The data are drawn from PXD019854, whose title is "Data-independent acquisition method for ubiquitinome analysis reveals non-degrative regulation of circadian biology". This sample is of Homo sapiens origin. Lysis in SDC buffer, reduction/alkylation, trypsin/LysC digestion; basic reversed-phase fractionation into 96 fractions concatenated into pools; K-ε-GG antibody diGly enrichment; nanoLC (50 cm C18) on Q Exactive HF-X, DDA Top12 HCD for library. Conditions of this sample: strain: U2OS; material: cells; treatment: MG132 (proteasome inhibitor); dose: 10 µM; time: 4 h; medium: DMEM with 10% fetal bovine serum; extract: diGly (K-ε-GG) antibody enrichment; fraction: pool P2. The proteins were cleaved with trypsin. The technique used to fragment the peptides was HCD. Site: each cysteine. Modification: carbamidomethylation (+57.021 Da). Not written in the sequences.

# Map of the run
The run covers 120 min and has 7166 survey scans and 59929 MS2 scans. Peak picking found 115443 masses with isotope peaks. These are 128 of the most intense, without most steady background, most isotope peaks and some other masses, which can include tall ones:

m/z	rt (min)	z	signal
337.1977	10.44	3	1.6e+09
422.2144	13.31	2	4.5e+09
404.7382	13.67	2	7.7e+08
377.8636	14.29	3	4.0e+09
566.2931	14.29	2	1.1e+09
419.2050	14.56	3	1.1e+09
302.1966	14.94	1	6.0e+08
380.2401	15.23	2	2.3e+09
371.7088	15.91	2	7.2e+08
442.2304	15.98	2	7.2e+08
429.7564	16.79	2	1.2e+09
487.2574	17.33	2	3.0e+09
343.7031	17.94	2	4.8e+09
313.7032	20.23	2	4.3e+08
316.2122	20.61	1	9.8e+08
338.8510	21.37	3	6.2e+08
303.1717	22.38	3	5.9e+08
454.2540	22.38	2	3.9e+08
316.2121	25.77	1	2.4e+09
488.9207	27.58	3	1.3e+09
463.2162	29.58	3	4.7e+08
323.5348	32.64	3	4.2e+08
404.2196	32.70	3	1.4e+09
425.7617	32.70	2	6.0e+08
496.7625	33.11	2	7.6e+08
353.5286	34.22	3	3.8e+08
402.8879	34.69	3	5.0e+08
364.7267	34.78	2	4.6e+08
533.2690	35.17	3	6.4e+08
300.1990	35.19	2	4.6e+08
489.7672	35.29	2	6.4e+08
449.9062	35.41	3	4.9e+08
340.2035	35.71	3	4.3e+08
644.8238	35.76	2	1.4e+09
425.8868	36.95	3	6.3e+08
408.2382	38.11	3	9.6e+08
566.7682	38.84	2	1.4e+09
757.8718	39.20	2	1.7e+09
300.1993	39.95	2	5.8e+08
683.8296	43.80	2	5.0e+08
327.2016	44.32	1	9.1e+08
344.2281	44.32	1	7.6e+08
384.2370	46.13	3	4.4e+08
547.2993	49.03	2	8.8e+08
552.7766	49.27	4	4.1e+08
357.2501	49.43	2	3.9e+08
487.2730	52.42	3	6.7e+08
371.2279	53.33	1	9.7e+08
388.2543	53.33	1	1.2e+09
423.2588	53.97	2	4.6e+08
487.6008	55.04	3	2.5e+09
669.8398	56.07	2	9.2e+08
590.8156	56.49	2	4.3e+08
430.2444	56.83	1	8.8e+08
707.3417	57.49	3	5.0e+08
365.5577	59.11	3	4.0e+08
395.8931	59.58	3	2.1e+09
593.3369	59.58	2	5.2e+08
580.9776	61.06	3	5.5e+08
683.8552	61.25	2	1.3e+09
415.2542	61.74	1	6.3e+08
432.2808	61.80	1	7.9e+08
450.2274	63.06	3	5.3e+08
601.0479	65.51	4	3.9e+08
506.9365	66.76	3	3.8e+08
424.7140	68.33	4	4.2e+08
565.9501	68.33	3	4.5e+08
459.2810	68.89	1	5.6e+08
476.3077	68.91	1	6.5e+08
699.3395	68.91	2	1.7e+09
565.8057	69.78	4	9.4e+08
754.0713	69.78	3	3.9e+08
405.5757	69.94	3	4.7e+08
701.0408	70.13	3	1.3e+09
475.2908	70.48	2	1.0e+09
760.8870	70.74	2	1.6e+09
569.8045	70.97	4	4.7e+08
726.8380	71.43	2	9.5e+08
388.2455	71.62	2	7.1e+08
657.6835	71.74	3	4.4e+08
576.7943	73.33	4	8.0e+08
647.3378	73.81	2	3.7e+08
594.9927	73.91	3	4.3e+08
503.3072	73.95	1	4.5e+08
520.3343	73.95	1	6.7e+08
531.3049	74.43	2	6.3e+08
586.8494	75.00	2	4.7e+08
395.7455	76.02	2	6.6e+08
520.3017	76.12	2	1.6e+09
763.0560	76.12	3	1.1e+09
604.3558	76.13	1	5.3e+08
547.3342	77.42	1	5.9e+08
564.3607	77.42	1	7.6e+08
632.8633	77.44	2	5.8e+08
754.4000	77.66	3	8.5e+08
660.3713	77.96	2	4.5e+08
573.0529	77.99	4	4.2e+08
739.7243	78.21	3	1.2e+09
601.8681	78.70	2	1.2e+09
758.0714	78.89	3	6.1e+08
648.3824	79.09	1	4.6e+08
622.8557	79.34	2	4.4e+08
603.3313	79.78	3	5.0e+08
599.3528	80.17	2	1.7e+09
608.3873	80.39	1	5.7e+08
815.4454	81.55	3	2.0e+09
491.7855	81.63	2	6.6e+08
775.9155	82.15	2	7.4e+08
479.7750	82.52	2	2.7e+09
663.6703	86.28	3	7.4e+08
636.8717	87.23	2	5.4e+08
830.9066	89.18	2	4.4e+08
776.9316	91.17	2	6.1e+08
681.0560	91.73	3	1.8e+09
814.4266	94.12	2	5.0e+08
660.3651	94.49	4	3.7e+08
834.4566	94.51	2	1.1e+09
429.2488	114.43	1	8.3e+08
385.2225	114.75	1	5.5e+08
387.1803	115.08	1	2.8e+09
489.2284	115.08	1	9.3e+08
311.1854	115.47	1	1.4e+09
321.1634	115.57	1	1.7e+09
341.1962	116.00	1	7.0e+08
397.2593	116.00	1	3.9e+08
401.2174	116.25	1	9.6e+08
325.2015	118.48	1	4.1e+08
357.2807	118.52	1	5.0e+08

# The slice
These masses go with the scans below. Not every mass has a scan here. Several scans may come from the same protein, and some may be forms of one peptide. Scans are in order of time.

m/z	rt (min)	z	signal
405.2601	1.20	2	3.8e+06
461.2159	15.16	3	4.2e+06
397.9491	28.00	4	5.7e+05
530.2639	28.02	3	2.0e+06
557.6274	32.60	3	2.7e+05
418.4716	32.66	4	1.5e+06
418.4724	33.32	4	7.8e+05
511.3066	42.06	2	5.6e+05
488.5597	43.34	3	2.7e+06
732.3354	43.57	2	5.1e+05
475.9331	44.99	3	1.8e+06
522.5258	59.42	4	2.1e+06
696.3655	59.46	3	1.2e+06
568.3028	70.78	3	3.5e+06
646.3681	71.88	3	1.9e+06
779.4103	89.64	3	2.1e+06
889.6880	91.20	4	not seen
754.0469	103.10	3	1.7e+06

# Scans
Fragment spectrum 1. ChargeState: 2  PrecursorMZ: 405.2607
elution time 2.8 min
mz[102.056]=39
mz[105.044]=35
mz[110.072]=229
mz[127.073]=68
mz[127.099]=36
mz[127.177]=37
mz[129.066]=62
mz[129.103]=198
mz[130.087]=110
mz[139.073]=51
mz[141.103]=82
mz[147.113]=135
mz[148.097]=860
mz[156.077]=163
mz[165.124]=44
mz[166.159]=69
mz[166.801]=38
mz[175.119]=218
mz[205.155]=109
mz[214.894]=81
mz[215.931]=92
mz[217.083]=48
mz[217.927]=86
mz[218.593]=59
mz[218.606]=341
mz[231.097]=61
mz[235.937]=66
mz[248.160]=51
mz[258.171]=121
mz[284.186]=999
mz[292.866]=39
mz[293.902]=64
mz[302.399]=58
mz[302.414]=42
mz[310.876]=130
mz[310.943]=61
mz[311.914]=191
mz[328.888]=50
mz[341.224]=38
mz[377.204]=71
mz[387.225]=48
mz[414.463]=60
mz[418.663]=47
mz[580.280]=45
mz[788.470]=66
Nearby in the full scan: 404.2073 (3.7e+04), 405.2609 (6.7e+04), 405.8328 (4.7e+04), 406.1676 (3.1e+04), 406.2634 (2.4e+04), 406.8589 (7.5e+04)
Peak identities: none
Top candidate: no reliable match

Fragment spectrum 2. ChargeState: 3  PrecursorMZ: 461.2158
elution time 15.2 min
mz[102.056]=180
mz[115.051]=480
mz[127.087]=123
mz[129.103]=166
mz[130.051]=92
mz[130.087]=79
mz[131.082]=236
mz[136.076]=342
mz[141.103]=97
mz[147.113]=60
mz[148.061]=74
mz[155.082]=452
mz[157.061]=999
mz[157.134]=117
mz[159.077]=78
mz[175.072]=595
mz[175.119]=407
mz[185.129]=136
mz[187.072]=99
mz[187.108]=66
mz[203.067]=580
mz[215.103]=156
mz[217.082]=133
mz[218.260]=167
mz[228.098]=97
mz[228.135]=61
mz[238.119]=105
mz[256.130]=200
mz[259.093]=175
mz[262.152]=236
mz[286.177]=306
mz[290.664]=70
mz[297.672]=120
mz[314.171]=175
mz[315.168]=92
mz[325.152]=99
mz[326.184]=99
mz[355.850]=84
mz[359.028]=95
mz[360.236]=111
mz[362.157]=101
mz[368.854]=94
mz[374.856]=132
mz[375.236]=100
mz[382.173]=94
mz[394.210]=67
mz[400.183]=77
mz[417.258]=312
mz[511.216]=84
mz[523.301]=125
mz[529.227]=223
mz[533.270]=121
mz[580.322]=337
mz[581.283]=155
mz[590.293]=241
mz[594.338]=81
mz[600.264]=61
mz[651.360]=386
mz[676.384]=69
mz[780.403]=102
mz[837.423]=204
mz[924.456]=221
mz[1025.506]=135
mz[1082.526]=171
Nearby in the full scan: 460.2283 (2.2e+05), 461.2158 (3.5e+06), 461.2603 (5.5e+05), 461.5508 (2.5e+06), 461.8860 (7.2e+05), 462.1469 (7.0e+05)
Peak identities:
175.072 → a2+
203.067 → b2+
175.119 → y1+
651.360 → y4+
136.076 → imm. Y
580.322 → y3+
417.258 → y2+
590.293 → y10++
529.227 → internal PGTSGE
924.456 → y7+
837.423 → y6+
256.130 → internal PGT
102.056 → imm. E
1082.526 → y9+
581.283 → y10-H2O++
1025.506 → y8+
238.119 → internal PGT-H2O
780.403 → y5+
326.184 → y4++
400.183 → internal PGTSG
290.664 → y3++
Top candidate: SDPGTSGEAYK[+114.0429]R (confident)

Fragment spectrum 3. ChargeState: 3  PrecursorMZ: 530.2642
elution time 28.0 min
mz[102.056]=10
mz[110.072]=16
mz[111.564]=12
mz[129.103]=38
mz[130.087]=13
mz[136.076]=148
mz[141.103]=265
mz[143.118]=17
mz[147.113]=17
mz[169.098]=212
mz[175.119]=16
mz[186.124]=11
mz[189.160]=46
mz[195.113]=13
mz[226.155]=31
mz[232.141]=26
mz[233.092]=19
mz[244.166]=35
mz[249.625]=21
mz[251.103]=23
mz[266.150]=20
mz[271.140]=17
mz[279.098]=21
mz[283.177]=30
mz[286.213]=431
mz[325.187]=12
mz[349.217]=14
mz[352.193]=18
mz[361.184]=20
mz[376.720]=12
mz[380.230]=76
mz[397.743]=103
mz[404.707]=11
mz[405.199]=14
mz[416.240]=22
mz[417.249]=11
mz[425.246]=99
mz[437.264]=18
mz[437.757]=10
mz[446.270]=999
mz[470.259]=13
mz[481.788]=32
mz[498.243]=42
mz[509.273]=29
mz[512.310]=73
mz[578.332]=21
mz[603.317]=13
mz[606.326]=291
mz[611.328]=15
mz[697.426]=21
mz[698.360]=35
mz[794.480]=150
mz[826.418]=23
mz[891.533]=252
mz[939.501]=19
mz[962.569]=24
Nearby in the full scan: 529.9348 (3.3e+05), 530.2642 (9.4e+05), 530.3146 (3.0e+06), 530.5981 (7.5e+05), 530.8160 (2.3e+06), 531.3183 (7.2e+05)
Peak identities:
136.076 → imm. Y
498.243 → y4+
698.360 → y6+
232.141 → y2+
251.103 → a2+
826.418 → y7+
279.098 → b2+
249.625 → y4++
361.184 → y3+
939.501 → y8+
175.119 → y1+
110.072 → imm. H
611.328 → y5+
405.199 → y7-NH3++
470.259 → y8++
404.707 → y7-H2O++
102.056 → imm. E
Top candidate: YDEK[+114.0429]LQSLHEGR (probable)

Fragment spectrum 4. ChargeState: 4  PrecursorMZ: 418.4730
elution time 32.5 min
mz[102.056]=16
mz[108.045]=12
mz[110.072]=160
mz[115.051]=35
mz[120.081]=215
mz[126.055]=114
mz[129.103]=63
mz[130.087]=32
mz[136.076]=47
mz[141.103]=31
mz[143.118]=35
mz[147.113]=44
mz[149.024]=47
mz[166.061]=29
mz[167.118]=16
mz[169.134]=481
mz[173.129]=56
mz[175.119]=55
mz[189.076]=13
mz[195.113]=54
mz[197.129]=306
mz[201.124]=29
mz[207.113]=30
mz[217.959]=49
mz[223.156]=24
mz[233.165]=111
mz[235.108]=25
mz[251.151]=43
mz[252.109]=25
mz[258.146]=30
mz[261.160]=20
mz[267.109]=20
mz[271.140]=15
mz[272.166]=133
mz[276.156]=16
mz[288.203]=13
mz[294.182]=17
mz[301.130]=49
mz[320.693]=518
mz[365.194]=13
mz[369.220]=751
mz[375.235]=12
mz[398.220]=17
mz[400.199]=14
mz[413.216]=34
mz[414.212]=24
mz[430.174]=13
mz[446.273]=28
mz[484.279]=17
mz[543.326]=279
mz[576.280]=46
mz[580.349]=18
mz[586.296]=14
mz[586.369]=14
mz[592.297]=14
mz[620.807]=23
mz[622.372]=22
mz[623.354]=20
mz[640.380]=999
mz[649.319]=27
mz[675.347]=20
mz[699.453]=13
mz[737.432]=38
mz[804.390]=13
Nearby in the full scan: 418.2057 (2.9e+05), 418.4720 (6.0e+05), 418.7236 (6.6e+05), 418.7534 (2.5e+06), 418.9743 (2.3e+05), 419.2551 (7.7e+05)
Peak identities:
120.081 → imm. F
110.072 → imm. H
233.165 → a2+
129.103 → y1-H2O+
136.076 → imm. Y
576.280 → y4+
147.113 → y1+
413.216 → y3+
130.087 → y1-NH3+
207.113 → y3++
258.146 → y2-H2O+
649.319 → y9++
414.212 → precursor-NH3++++
675.347 → y5+
261.160 → b2+
102.056 → imm. E
276.156 → y2+
804.390 → y6+
Top candidate: LFIHNK[+114.0429]EVYHEK (confident)

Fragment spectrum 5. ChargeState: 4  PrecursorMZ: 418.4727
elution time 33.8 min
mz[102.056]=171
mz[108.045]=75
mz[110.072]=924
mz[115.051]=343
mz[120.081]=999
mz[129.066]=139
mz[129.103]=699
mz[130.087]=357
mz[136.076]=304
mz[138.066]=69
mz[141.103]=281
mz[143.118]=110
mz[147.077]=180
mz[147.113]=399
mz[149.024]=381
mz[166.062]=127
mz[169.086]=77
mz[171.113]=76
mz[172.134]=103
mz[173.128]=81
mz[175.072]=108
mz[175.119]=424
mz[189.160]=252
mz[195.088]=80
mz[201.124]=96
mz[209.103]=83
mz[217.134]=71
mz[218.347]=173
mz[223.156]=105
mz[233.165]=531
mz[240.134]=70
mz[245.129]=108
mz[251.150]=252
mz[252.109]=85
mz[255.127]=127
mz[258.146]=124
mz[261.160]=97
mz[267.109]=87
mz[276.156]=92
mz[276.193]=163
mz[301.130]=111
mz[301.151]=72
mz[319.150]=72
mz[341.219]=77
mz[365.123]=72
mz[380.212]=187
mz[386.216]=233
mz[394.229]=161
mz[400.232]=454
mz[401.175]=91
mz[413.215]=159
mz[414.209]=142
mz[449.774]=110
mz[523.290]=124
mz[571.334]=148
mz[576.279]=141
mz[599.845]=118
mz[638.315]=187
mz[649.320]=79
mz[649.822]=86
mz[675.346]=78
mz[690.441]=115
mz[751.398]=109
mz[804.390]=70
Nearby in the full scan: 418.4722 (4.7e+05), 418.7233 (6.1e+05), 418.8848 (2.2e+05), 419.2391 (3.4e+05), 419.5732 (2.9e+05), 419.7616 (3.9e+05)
The same precursor as scan 4. Shared peaks include scan 4's b2+, y1+, y2+, y3+, y4+, y5+, y6+ and y9++.
Peak identities:
120.081 → imm. F
110.072 → imm. H
129.103 → y1-H2O+
233.165 → a2+
147.113 → y1+
130.087 → y1-NH3+
136.076 → imm. Y
102.056 → imm. E
413.215 → y3+
576.279 → y4+
258.146 → y2-H2O+
261.160 → b2+
276.156 → y2+
649.822 → y9++ isotope
649.320 → y9++
675.346 → y5+
804.390 → y6+
Top candidate: LFIHNK[+114.0429]EVYHEK (confident)

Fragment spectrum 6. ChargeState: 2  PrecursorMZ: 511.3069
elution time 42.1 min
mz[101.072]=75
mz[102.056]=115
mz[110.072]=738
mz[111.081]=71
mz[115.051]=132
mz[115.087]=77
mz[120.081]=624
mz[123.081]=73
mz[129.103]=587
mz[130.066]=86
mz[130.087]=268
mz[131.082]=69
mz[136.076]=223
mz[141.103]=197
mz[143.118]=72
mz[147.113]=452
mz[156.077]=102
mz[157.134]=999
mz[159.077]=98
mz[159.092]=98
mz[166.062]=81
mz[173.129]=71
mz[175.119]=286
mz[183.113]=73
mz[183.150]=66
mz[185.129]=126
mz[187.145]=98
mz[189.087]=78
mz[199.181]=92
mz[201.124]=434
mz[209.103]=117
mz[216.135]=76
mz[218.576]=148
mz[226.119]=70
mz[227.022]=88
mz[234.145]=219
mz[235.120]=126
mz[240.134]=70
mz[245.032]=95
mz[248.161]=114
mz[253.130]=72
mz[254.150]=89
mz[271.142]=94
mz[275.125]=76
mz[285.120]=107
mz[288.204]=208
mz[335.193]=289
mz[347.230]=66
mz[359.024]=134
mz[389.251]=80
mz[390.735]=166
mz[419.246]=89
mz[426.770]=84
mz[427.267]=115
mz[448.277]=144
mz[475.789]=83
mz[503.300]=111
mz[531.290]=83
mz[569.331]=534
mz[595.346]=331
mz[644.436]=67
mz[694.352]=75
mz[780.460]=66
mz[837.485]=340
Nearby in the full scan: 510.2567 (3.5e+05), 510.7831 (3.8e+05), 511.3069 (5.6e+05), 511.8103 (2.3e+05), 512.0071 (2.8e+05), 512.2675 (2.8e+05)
Peak identities:
157.134 → a2+
120.081 → imm. F
129.103 → y1-H2O+
147.113 → y1+
837.485 → y6+
595.346 → y5+
335.193 → y3+
130.087 → y1-NH3+
448.277 → y4+
185.129 → b2+
427.267 → b3+
248.161 → y2+
503.300 → internal IK[+114.0429]F
419.246 → y6++
475.789 → y7++
Top candidate: AIK[+114.0429]FLSTK (confident)

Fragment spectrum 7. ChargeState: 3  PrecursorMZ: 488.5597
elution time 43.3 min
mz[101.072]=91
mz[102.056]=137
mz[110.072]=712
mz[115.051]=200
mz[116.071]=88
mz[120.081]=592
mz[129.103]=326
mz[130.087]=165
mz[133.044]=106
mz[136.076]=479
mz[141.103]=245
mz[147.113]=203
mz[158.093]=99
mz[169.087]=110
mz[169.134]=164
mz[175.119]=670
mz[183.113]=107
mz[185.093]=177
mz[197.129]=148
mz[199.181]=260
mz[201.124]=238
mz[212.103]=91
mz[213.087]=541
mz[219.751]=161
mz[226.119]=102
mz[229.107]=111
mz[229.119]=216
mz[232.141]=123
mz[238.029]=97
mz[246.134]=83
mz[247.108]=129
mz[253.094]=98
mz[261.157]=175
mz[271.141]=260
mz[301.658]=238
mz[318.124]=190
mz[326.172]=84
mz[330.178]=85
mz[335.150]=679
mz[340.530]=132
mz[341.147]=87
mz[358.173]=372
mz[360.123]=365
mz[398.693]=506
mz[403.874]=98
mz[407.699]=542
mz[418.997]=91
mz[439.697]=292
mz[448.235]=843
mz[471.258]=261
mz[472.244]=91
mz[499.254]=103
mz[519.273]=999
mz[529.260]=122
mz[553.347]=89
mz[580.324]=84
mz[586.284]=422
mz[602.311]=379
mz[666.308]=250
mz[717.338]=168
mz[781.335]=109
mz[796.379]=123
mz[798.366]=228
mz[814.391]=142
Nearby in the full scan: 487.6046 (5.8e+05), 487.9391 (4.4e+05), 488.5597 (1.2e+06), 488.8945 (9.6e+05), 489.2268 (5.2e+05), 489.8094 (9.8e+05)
Peak identities:
519.273 → y4+
448.235 → y3+
335.150 → y2+
175.119 → y1+
407.699 → y7-CH4SO++
586.284 → b4+
602.311 → y5-CH4SO+
358.173 → b2+
360.123 → internal PDM[+15.9949]
439.697 → y7++
471.258 → b3+
666.308 → y5+
798.366 → b6+
318.124 → y2-NH3+
717.338 → y6-CH4SO+
814.391 → y7-CH4SO+
781.335 → y6+
133.044 → imm. C(cam)
158.093 → y1-NH3+
341.147 → b2-NH3+
330.178 → a2+
326.172 → internal LDP
Top candidate: DK[+114.0429]LDPDM[+15.9949]ALCR (confident)

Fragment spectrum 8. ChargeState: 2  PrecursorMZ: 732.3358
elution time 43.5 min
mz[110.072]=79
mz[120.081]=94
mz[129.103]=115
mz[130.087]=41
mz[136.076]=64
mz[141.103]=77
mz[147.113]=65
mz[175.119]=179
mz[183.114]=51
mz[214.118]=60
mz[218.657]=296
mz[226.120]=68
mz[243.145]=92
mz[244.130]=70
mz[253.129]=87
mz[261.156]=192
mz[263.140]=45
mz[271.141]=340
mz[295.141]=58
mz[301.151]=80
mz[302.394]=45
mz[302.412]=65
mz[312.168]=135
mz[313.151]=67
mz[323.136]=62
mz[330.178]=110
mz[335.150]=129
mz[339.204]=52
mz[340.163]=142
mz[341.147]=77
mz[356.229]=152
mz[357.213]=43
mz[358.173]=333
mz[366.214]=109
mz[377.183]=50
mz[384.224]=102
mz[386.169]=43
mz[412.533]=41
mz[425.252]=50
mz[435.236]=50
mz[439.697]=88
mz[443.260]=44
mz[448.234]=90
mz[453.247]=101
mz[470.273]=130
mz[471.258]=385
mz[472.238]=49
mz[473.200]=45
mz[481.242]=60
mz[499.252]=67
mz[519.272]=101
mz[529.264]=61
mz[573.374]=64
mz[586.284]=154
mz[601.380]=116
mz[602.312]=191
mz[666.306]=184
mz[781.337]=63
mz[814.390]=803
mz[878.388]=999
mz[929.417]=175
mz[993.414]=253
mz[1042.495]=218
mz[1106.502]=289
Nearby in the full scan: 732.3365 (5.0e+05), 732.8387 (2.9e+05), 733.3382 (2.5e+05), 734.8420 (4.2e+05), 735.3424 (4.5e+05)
The same neutral mass as scan 7, at another charge and at about the same time. Shared peaks include scan 7's b4+, y1+, y2+, y3+, y4+, y5+, y6+ and y7++.
Peak identities:
878.388 → y7+
814.390 → y7-CH4SO+
471.258 → b3+
358.173 → b2+
1106.502 → y9+
993.414 → y8+
1042.495 → y9-CH4SO+
602.312 → y5-CH4SO+
666.306 → y5+
175.119 → y1+
929.417 → y8-CH4SO+
586.284 → b4+
356.229 → internal K[+114.0429]L
340.163 → b2-H2O+
335.150 → y2+
330.178 → a2+
453.247 → b3-H2O+
519.272 → y4+
448.234 → y3+
439.697 → y7++
341.147 → b2-NH3+
781.337 → y6+
473.200 → b7++
443.260 → a3+
Top candidate: DK[+114.0429]LDPDM[+15.9949]ALCR (confident)

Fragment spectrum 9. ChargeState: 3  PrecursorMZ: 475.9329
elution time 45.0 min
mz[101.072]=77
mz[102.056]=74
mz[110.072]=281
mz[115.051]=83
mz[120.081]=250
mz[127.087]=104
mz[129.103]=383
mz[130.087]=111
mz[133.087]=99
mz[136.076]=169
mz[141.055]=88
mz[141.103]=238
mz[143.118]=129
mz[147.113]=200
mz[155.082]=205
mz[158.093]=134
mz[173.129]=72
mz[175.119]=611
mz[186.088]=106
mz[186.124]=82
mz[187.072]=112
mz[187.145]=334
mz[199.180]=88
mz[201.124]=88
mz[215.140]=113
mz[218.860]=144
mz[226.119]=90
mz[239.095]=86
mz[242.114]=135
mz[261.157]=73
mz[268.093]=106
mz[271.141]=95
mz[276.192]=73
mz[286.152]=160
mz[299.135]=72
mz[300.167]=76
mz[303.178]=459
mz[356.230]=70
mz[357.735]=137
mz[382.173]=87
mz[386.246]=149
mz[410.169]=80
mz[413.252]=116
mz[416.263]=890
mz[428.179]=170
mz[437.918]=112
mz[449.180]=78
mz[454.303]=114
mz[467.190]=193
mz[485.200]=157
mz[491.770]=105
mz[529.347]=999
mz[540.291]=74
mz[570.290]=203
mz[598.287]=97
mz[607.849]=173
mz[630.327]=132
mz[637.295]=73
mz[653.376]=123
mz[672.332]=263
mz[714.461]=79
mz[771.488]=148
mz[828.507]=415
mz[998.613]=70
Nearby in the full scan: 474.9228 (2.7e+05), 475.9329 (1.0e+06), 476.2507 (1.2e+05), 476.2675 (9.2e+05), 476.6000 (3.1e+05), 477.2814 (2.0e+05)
Peak identities:
529.347 → y4+
416.263 → y3+
175.119 → y1+
303.178 → y2+
828.507 → y6+
155.082 → b2+
570.290 → a7+
467.190 → b6-H2O+
428.179 → b5+
286.152 → y2-NH3+
485.200 → b6+
386.246 → y5++
771.488 → y5+
242.114 → b3+
158.093 → y1-NH3+
413.252 → internal LGK[+114.0429]
187.072 → internal GE
127.087 → a2+
598.287 → b7+
271.141 → a4+
410.169 → b5-H2O+
101.072 → imm. Q
300.167 → internal GK[+114.0429]
102.056 → imm. E
637.295 → b8-H2O+
299.135 → b4+
356.230 → internal K[+114.0429]I
998.613 → y8+
Top candidate: PGSGEGLGK[+114.0429]IIQR (confident)

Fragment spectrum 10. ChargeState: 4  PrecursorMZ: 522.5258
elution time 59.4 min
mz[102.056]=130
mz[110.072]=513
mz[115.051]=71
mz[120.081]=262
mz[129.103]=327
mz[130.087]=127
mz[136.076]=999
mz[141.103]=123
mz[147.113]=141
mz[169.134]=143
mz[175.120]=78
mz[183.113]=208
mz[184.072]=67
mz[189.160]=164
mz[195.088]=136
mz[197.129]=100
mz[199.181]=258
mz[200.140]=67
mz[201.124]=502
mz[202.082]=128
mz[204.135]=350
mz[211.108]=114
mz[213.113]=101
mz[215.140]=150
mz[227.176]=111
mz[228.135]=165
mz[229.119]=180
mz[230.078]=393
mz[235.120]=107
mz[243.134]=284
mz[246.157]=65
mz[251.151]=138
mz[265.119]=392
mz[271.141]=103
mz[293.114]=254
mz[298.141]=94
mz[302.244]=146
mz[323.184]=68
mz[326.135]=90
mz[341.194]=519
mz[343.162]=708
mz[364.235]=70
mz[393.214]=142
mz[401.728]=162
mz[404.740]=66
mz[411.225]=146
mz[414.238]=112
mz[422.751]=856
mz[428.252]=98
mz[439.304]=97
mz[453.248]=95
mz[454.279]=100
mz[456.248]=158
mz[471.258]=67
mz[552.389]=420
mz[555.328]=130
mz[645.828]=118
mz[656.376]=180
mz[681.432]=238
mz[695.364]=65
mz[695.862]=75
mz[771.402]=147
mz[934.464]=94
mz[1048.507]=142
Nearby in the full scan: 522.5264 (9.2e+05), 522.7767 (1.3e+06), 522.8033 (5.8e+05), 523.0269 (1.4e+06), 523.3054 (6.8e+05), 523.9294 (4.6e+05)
Peak identities:
136.076 → imm. Y
343.162 → b3+
341.194 → y3+
110.072 → imm. H
204.135 → y2+
129.103 → y1-H2O+
656.376 → y6+
228.135 → b2+
456.248 → b4+
771.402 → y7+
1048.507 → y9+
147.113 → y1+
555.328 → y5+
102.056 → imm. E
130.087 → y1-NH3+
645.828 → y10++
211.108 → b2-NH3+
454.279 → y4+
428.252 → a4+
453.248 → internal TTIH
934.464 → y8+
326.135 → b3-NH3+
695.862 → y11++ isotope
323.184 → y3-H2O+
200.140 → a2+
471.258 → internal EVK[+114.0429]
695.364 → y11++
Top candidate: INDIIEVK[+114.0429]NYDTTIHGK (confident)

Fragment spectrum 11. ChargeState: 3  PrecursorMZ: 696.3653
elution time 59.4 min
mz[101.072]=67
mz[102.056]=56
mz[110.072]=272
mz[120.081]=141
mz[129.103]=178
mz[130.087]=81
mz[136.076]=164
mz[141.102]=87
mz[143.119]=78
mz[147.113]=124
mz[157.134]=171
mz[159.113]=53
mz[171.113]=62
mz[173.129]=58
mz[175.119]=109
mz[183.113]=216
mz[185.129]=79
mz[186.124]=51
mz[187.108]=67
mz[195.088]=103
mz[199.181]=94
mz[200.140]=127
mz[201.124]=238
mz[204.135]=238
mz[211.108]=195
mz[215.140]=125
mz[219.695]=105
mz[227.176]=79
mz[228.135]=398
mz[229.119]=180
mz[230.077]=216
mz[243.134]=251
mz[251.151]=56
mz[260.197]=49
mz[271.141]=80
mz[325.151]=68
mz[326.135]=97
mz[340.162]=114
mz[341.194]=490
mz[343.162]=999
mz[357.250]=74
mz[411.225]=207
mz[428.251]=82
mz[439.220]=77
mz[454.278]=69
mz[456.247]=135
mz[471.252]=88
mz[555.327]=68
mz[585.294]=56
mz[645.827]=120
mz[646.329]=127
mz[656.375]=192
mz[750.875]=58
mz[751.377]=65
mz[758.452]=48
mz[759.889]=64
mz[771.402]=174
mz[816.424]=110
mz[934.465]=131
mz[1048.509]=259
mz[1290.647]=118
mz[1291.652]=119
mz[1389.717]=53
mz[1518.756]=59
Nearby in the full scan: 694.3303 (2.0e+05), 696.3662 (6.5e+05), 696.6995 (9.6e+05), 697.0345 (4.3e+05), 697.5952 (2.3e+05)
The same neutral mass as scan 10, at another charge and at about the same time. Shared peaks include scan 10's y3+, y4+, y5+, y6+, y7+, y8+, y9+ and y10++.
Peak identities:
343.162 → b3+
341.194 → y3+
228.135 → b2+
110.072 → imm. H
1048.509 → y9+
243.134 → internal IE
201.124 → internal DI-CO
204.135 → y2+
230.077 → internal ND
211.108 → b2-NH3+
656.375 → y6+
229.119 → internal DI
129.103 → y1-H2O+
771.402 → y7+
136.076 → imm. Y
456.247 → b4+
934.465 → y8+
200.140 → a2+
646.329 → y10++ isotope
215.140 → internal TI
147.113 → y1+
645.827 → y10++
1291.652 → y10+ isotope
1290.647 → y10+
816.424 → y13++
195.088 → internal HG
326.135 → b3-NH3+
199.181 → internal II-CO
428.251 → a4+
130.087 → y1-NH3+
227.176 → internal II
439.220 → b4-NH3+
454.278 → y4+
555.327 → y5+
325.151 → b3-H2O+
187.108 → y2-NH3+
751.377 → y12-H2O++ isotope
759.889 → y12++
1518.756 → y12+
750.875 → y12-H2O++
102.056 → imm. E
251.151 → internal IH
1389.717 → y11+
186.124 → y2-H2O+
Top candidate: INDIIEVK[+114.0429]NYDTTIHGK (confident)

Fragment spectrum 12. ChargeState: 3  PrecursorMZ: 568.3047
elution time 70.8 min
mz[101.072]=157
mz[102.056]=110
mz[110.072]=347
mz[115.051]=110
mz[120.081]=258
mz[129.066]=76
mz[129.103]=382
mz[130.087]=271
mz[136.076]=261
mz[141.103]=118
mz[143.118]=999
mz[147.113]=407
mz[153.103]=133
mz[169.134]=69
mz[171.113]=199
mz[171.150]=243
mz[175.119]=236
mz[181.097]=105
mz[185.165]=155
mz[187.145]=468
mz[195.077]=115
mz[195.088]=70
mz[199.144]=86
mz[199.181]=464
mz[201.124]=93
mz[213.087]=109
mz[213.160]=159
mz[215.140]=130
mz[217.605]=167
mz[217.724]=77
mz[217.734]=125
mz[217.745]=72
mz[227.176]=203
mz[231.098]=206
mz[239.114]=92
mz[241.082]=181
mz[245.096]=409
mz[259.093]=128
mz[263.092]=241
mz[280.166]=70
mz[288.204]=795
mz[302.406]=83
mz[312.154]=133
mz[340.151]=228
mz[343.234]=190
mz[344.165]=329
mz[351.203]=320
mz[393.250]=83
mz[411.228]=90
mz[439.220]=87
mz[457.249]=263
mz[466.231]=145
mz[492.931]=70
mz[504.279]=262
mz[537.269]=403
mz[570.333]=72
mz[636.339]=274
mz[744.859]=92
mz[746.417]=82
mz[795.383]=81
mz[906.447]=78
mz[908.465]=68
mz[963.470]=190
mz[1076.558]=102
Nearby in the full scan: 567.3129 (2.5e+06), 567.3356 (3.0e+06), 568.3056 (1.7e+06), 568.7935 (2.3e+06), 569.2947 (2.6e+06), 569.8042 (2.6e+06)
Peak identities:
143.118 → a2+
288.204 → y2+
344.165 → internal PM[+15.9949]V
351.203 → b4-CH4SO+
636.339 → y10-NH3++
457.249 → internal IPM[+15.9949]V
504.279 → y4+
175.119 → y1+
171.113 → b2+
963.470 → y7+
153.103 → b2-H2O+
1076.558 → y8+
746.417 → y5+
906.447 → y6+
570.333 → internal PM[+15.9949]VLI
Top candidate: GIPM[+15.9949]VLIGCK[+114.0429]TDLR (confident)

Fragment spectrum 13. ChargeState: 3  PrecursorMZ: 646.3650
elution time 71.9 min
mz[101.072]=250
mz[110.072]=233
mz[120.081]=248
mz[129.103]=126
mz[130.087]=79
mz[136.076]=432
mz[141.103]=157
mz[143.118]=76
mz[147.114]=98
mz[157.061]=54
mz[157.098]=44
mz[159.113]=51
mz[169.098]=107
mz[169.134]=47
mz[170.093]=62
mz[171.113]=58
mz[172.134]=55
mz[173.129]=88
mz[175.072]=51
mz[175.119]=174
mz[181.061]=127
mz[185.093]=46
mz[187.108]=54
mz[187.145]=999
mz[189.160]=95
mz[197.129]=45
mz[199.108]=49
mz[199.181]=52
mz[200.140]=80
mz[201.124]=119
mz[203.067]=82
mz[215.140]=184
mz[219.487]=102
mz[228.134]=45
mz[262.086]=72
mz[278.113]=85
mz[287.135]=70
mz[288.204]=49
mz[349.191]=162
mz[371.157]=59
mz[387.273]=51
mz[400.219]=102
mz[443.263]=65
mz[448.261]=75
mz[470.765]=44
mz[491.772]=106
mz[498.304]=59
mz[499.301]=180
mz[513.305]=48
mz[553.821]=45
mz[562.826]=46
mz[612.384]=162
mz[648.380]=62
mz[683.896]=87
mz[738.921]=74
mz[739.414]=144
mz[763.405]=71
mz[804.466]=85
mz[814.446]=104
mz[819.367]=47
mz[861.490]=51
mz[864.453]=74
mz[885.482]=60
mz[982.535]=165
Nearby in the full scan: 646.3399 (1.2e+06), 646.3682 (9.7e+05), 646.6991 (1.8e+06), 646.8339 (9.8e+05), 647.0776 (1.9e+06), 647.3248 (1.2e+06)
Peak identities:
101.072 → imm. Q
499.301 → y4+
175.119 → y1+
982.535 → y9+
612.384 → y5+
491.772 → y9++
814.446 → y7+
400.219 → b4+
287.135 → b3+
885.482 → y8+
513.305 → b5+
553.821 → b10-NH3++
Top candidate: ASQLIK[+114.0429]SIPASDLPQVR (confident)

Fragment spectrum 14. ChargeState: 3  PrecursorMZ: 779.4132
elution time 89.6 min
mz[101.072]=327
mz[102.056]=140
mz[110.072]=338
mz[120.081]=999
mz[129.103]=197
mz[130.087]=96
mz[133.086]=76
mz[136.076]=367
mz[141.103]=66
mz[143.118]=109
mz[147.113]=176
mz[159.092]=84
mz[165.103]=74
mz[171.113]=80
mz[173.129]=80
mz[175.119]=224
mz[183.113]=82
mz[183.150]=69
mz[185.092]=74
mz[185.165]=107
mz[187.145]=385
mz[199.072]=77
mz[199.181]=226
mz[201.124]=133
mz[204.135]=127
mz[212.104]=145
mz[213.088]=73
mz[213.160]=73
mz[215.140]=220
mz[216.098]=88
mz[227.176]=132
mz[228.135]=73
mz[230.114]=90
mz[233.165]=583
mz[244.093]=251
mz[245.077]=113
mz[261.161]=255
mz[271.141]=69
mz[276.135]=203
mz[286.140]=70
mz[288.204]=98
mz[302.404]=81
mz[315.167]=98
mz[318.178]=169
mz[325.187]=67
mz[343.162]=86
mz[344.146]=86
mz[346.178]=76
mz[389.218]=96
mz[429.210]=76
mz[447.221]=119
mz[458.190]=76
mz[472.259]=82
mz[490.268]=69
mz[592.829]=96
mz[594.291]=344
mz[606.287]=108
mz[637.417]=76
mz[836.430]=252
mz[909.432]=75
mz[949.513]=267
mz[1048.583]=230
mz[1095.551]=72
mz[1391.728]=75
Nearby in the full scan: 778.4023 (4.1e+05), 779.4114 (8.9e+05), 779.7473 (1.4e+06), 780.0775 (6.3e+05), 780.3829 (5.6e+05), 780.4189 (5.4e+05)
Peak identities:
120.081 → imm. F
233.165 → a2+
187.145 → internal TL-CO
594.291 → y5+
101.072 → imm. Q
949.513 → y7+
261.161 → b2+
836.430 → y6+
244.093 → internal EN
1048.583 → y8+
215.140 → internal TL
276.135 → internal FQ
129.103 → y1-H2O+
147.113 → y1+
318.178 → y3+
212.104 → internal QT-H2O
102.056 → imm. E
204.135 → y2+
447.221 → y4+
245.077 → internal DE
143.118 → internal AV-CO
185.165 → internal VL-CO
389.218 → b3+
130.087 → y1-NH3+
230.114 → internal QT
216.098 → internal EN-CO
343.162 → internal N[+0.9840]GAV
344.146 → internal VDE
472.259 → b4-H2O+
171.113 → internal AV
429.210 → y4-H2O+
1391.728 → y11+
228.135 → internal GAV
213.160 → internal VL
1095.551 → b19++
286.140 → internal LN[+0.9840]G
490.268 → b4+
Top candidate: IFQTLN[+0.9840]GAVDEVVLK[+114.0429]FENGK (likely); else IFQTLNGAVDEVVLK[+114.0429]FENGK isolated at M+1 (unlikely)
A deamidated peptide is hard to tell from a heavier isotope of the unmodified one.

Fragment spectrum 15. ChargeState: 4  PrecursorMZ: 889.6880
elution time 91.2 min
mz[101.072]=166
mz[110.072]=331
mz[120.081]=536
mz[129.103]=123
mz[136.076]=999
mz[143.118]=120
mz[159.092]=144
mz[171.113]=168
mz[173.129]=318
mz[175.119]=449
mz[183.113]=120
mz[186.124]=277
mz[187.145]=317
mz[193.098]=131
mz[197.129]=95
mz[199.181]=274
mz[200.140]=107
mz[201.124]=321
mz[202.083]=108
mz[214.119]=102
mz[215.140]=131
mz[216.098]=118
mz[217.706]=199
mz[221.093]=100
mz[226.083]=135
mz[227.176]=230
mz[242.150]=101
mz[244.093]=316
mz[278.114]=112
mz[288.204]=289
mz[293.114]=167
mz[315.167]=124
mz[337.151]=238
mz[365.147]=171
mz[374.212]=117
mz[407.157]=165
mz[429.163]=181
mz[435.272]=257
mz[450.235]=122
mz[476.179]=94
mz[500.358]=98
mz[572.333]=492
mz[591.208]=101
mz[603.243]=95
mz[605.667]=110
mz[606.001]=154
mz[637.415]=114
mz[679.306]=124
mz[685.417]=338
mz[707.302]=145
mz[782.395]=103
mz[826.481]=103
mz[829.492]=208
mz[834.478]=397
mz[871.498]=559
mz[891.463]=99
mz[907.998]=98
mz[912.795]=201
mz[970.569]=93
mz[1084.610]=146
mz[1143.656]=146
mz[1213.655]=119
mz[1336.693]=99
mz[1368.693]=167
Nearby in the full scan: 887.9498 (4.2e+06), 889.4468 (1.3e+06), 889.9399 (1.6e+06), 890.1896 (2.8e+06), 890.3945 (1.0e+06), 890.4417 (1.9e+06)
Peak identities:
136.076 → imm. Y
871.498 → y6+
120.081 → imm. F
572.333 → y4+
175.119 → y1+
685.417 → y5+
110.072 → imm. H
201.124 → b2+
173.129 → a2+
244.093 → internal EN
288.204 → y2+
186.124 → internal NV-CO
435.272 → y3+
912.795 → y21+++
429.163 → internal PTDD
365.147 → internal SGGY
1368.693 → y21++
293.114 → internal YE
101.072 → imm. Q
407.157 → internal YEN
1084.610 → y8+
159.092 → imm. W
226.083 → internal EN-H2O
193.098 → internal GY-CO
679.306 → internal PTDDIH
315.167 → b4+
183.113 → b2-H2O+
1213.655 → y9+
216.098 → internal EN-CO
278.114 → internal GGY
202.083 → internal SGG
214.119 → internal NV
221.093 → internal GY
1336.693 → y21-CH4SO++
197.129 → internal VP
970.569 → y7+
Top candidate: ISGGYENVPTDDIHM[+15.9949]K[+114.0429]QVDLENVWLHFIR (probable)

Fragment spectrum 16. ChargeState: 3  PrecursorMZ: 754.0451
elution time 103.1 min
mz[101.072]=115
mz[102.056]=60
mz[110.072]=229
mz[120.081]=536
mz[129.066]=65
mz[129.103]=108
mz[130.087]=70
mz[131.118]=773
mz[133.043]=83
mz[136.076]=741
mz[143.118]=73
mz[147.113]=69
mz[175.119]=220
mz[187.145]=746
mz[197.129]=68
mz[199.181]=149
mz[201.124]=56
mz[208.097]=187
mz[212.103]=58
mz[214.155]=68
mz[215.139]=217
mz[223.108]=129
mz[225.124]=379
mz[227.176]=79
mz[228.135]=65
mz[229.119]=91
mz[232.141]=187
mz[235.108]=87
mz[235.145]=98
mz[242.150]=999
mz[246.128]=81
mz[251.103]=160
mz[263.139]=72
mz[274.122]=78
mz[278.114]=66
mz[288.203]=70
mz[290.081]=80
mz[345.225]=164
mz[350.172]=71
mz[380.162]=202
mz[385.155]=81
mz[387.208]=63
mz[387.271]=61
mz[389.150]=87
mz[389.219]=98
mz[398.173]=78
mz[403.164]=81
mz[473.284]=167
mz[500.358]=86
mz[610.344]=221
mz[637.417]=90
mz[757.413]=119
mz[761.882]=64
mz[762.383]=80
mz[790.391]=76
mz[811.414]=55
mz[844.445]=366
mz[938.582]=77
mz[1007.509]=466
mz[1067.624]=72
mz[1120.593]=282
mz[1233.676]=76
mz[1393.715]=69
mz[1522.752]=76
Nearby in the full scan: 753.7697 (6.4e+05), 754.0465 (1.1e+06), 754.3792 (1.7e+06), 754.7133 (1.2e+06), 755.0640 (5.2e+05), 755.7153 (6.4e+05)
Peak identities:
242.150 → b2+
136.076 → imm. Y
120.081 → imm. F
1007.509 → y8+
225.124 → b2-NH3+
844.445 → y7+
1120.593 → y9+
110.072 → imm. H
610.344 → y5+
175.119 → y1+
380.162 → internal FSY-H2O
232.141 → y2+
473.284 → y4+
345.225 → y3+
251.103 → internal SY
199.181 → internal LL-CO
223.108 → internal SY-CO
757.413 → y6+
101.072 → imm. Q
235.145 → internal YV-CO
389.219 → b3+
229.119 → internal VE
389.150 → internal VEC
235.108 → internal FS
133.043 → imm. C(cam)
385.155 → internal ECL-H2O
246.128 → internal CL-CO
403.164 → internal ECL
762.383 → y12++ isotope
290.081 → internal EC
227.176 → internal LL
398.173 → internal FSY
274.122 → internal CL
1522.752 → y12+
1233.676 → y10+
263.139 → internal YV
350.172 → internal SYV
1393.715 → y11+
214.155 → a2+
761.882 → y12++
387.208 → internal CLL
102.056 → imm. E
201.124 → internal VE-CO
811.414 → y13++
Top candidate: LQFSYVECLLYSFHQLGR (confident)

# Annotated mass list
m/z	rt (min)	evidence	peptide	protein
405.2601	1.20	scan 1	unassigned	-
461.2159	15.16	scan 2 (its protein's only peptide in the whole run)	SDPGTSGEAYK[+114.0429]R	PARL (rests on one peptide)
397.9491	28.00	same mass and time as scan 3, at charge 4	YDEK[+114.0429]LQSLHEGR	ARHGAP8
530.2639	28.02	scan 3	YDEK[+114.0429]LQSLHEGR	ARHGAP8
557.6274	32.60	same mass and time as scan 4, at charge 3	LFIHNK[+114.0429]EVYHEK	PLOD2
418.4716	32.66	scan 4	LFIHNK[+114.0429]EVYHEK	PLOD2
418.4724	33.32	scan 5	LFIHNK[+114.0429]EVYHEK	PLOD2
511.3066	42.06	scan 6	AIK[+114.0429]FLSTK	API5
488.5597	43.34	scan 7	DK[+114.0429]LDPDM[+15.9949]ALCR	PLOD2
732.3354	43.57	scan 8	DK[+114.0429]LDPDM[+15.9949]ALCR	PLOD2
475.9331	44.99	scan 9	PGSGEGLGK[+114.0429]IIQR	SBF2
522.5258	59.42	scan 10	INDIIEVK[+114.0429]NYDTTIHGK	MYO1D
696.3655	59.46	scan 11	INDIIEVK[+114.0429]NYDTTIHGK	MYO1D
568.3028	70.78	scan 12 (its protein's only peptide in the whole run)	GIPM[+15.9949]VLIGCK[+114.0429]TDLR	RHOF (rests on one peptide)
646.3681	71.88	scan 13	ASQLIK[+114.0429]SIPASDLPQVR	MYO1D
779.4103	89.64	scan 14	IFQTLN[+0.9840]GAVDEVVLK[+114.0429]FENGK (uncertain)	PLOD2
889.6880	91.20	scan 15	ISGGYENVPTDDIHM[+15.9949]K[+114.0429]QVDLENVWLHFIR	PLOD2
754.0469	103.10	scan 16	LQFSYVECLLYSFHQLGR	API5

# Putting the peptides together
- Scans 4, 5, 7, 8, 14 and 15: 4 peptides of Procollagen-lysine,2-oxoglutarate 5-dioxygenase 2 (PLOD2, O00469). These scans cover residues 218-237, 330-341, 485-495 and 599-627 of its 737 residues.
- Scans 6 and 16: 2 peptides of Apoptosis inhibitor 5 (API5, Q9BZZ5). These scans cover residues 151-158 and 338-355 of its 524 residues.
- Scans 10, 11 and 13: 2 peptides of Unconventional myosin-Id (MYO1D, O94832). These scans cover residues 359-375 and 785-801 of its 1006 residues.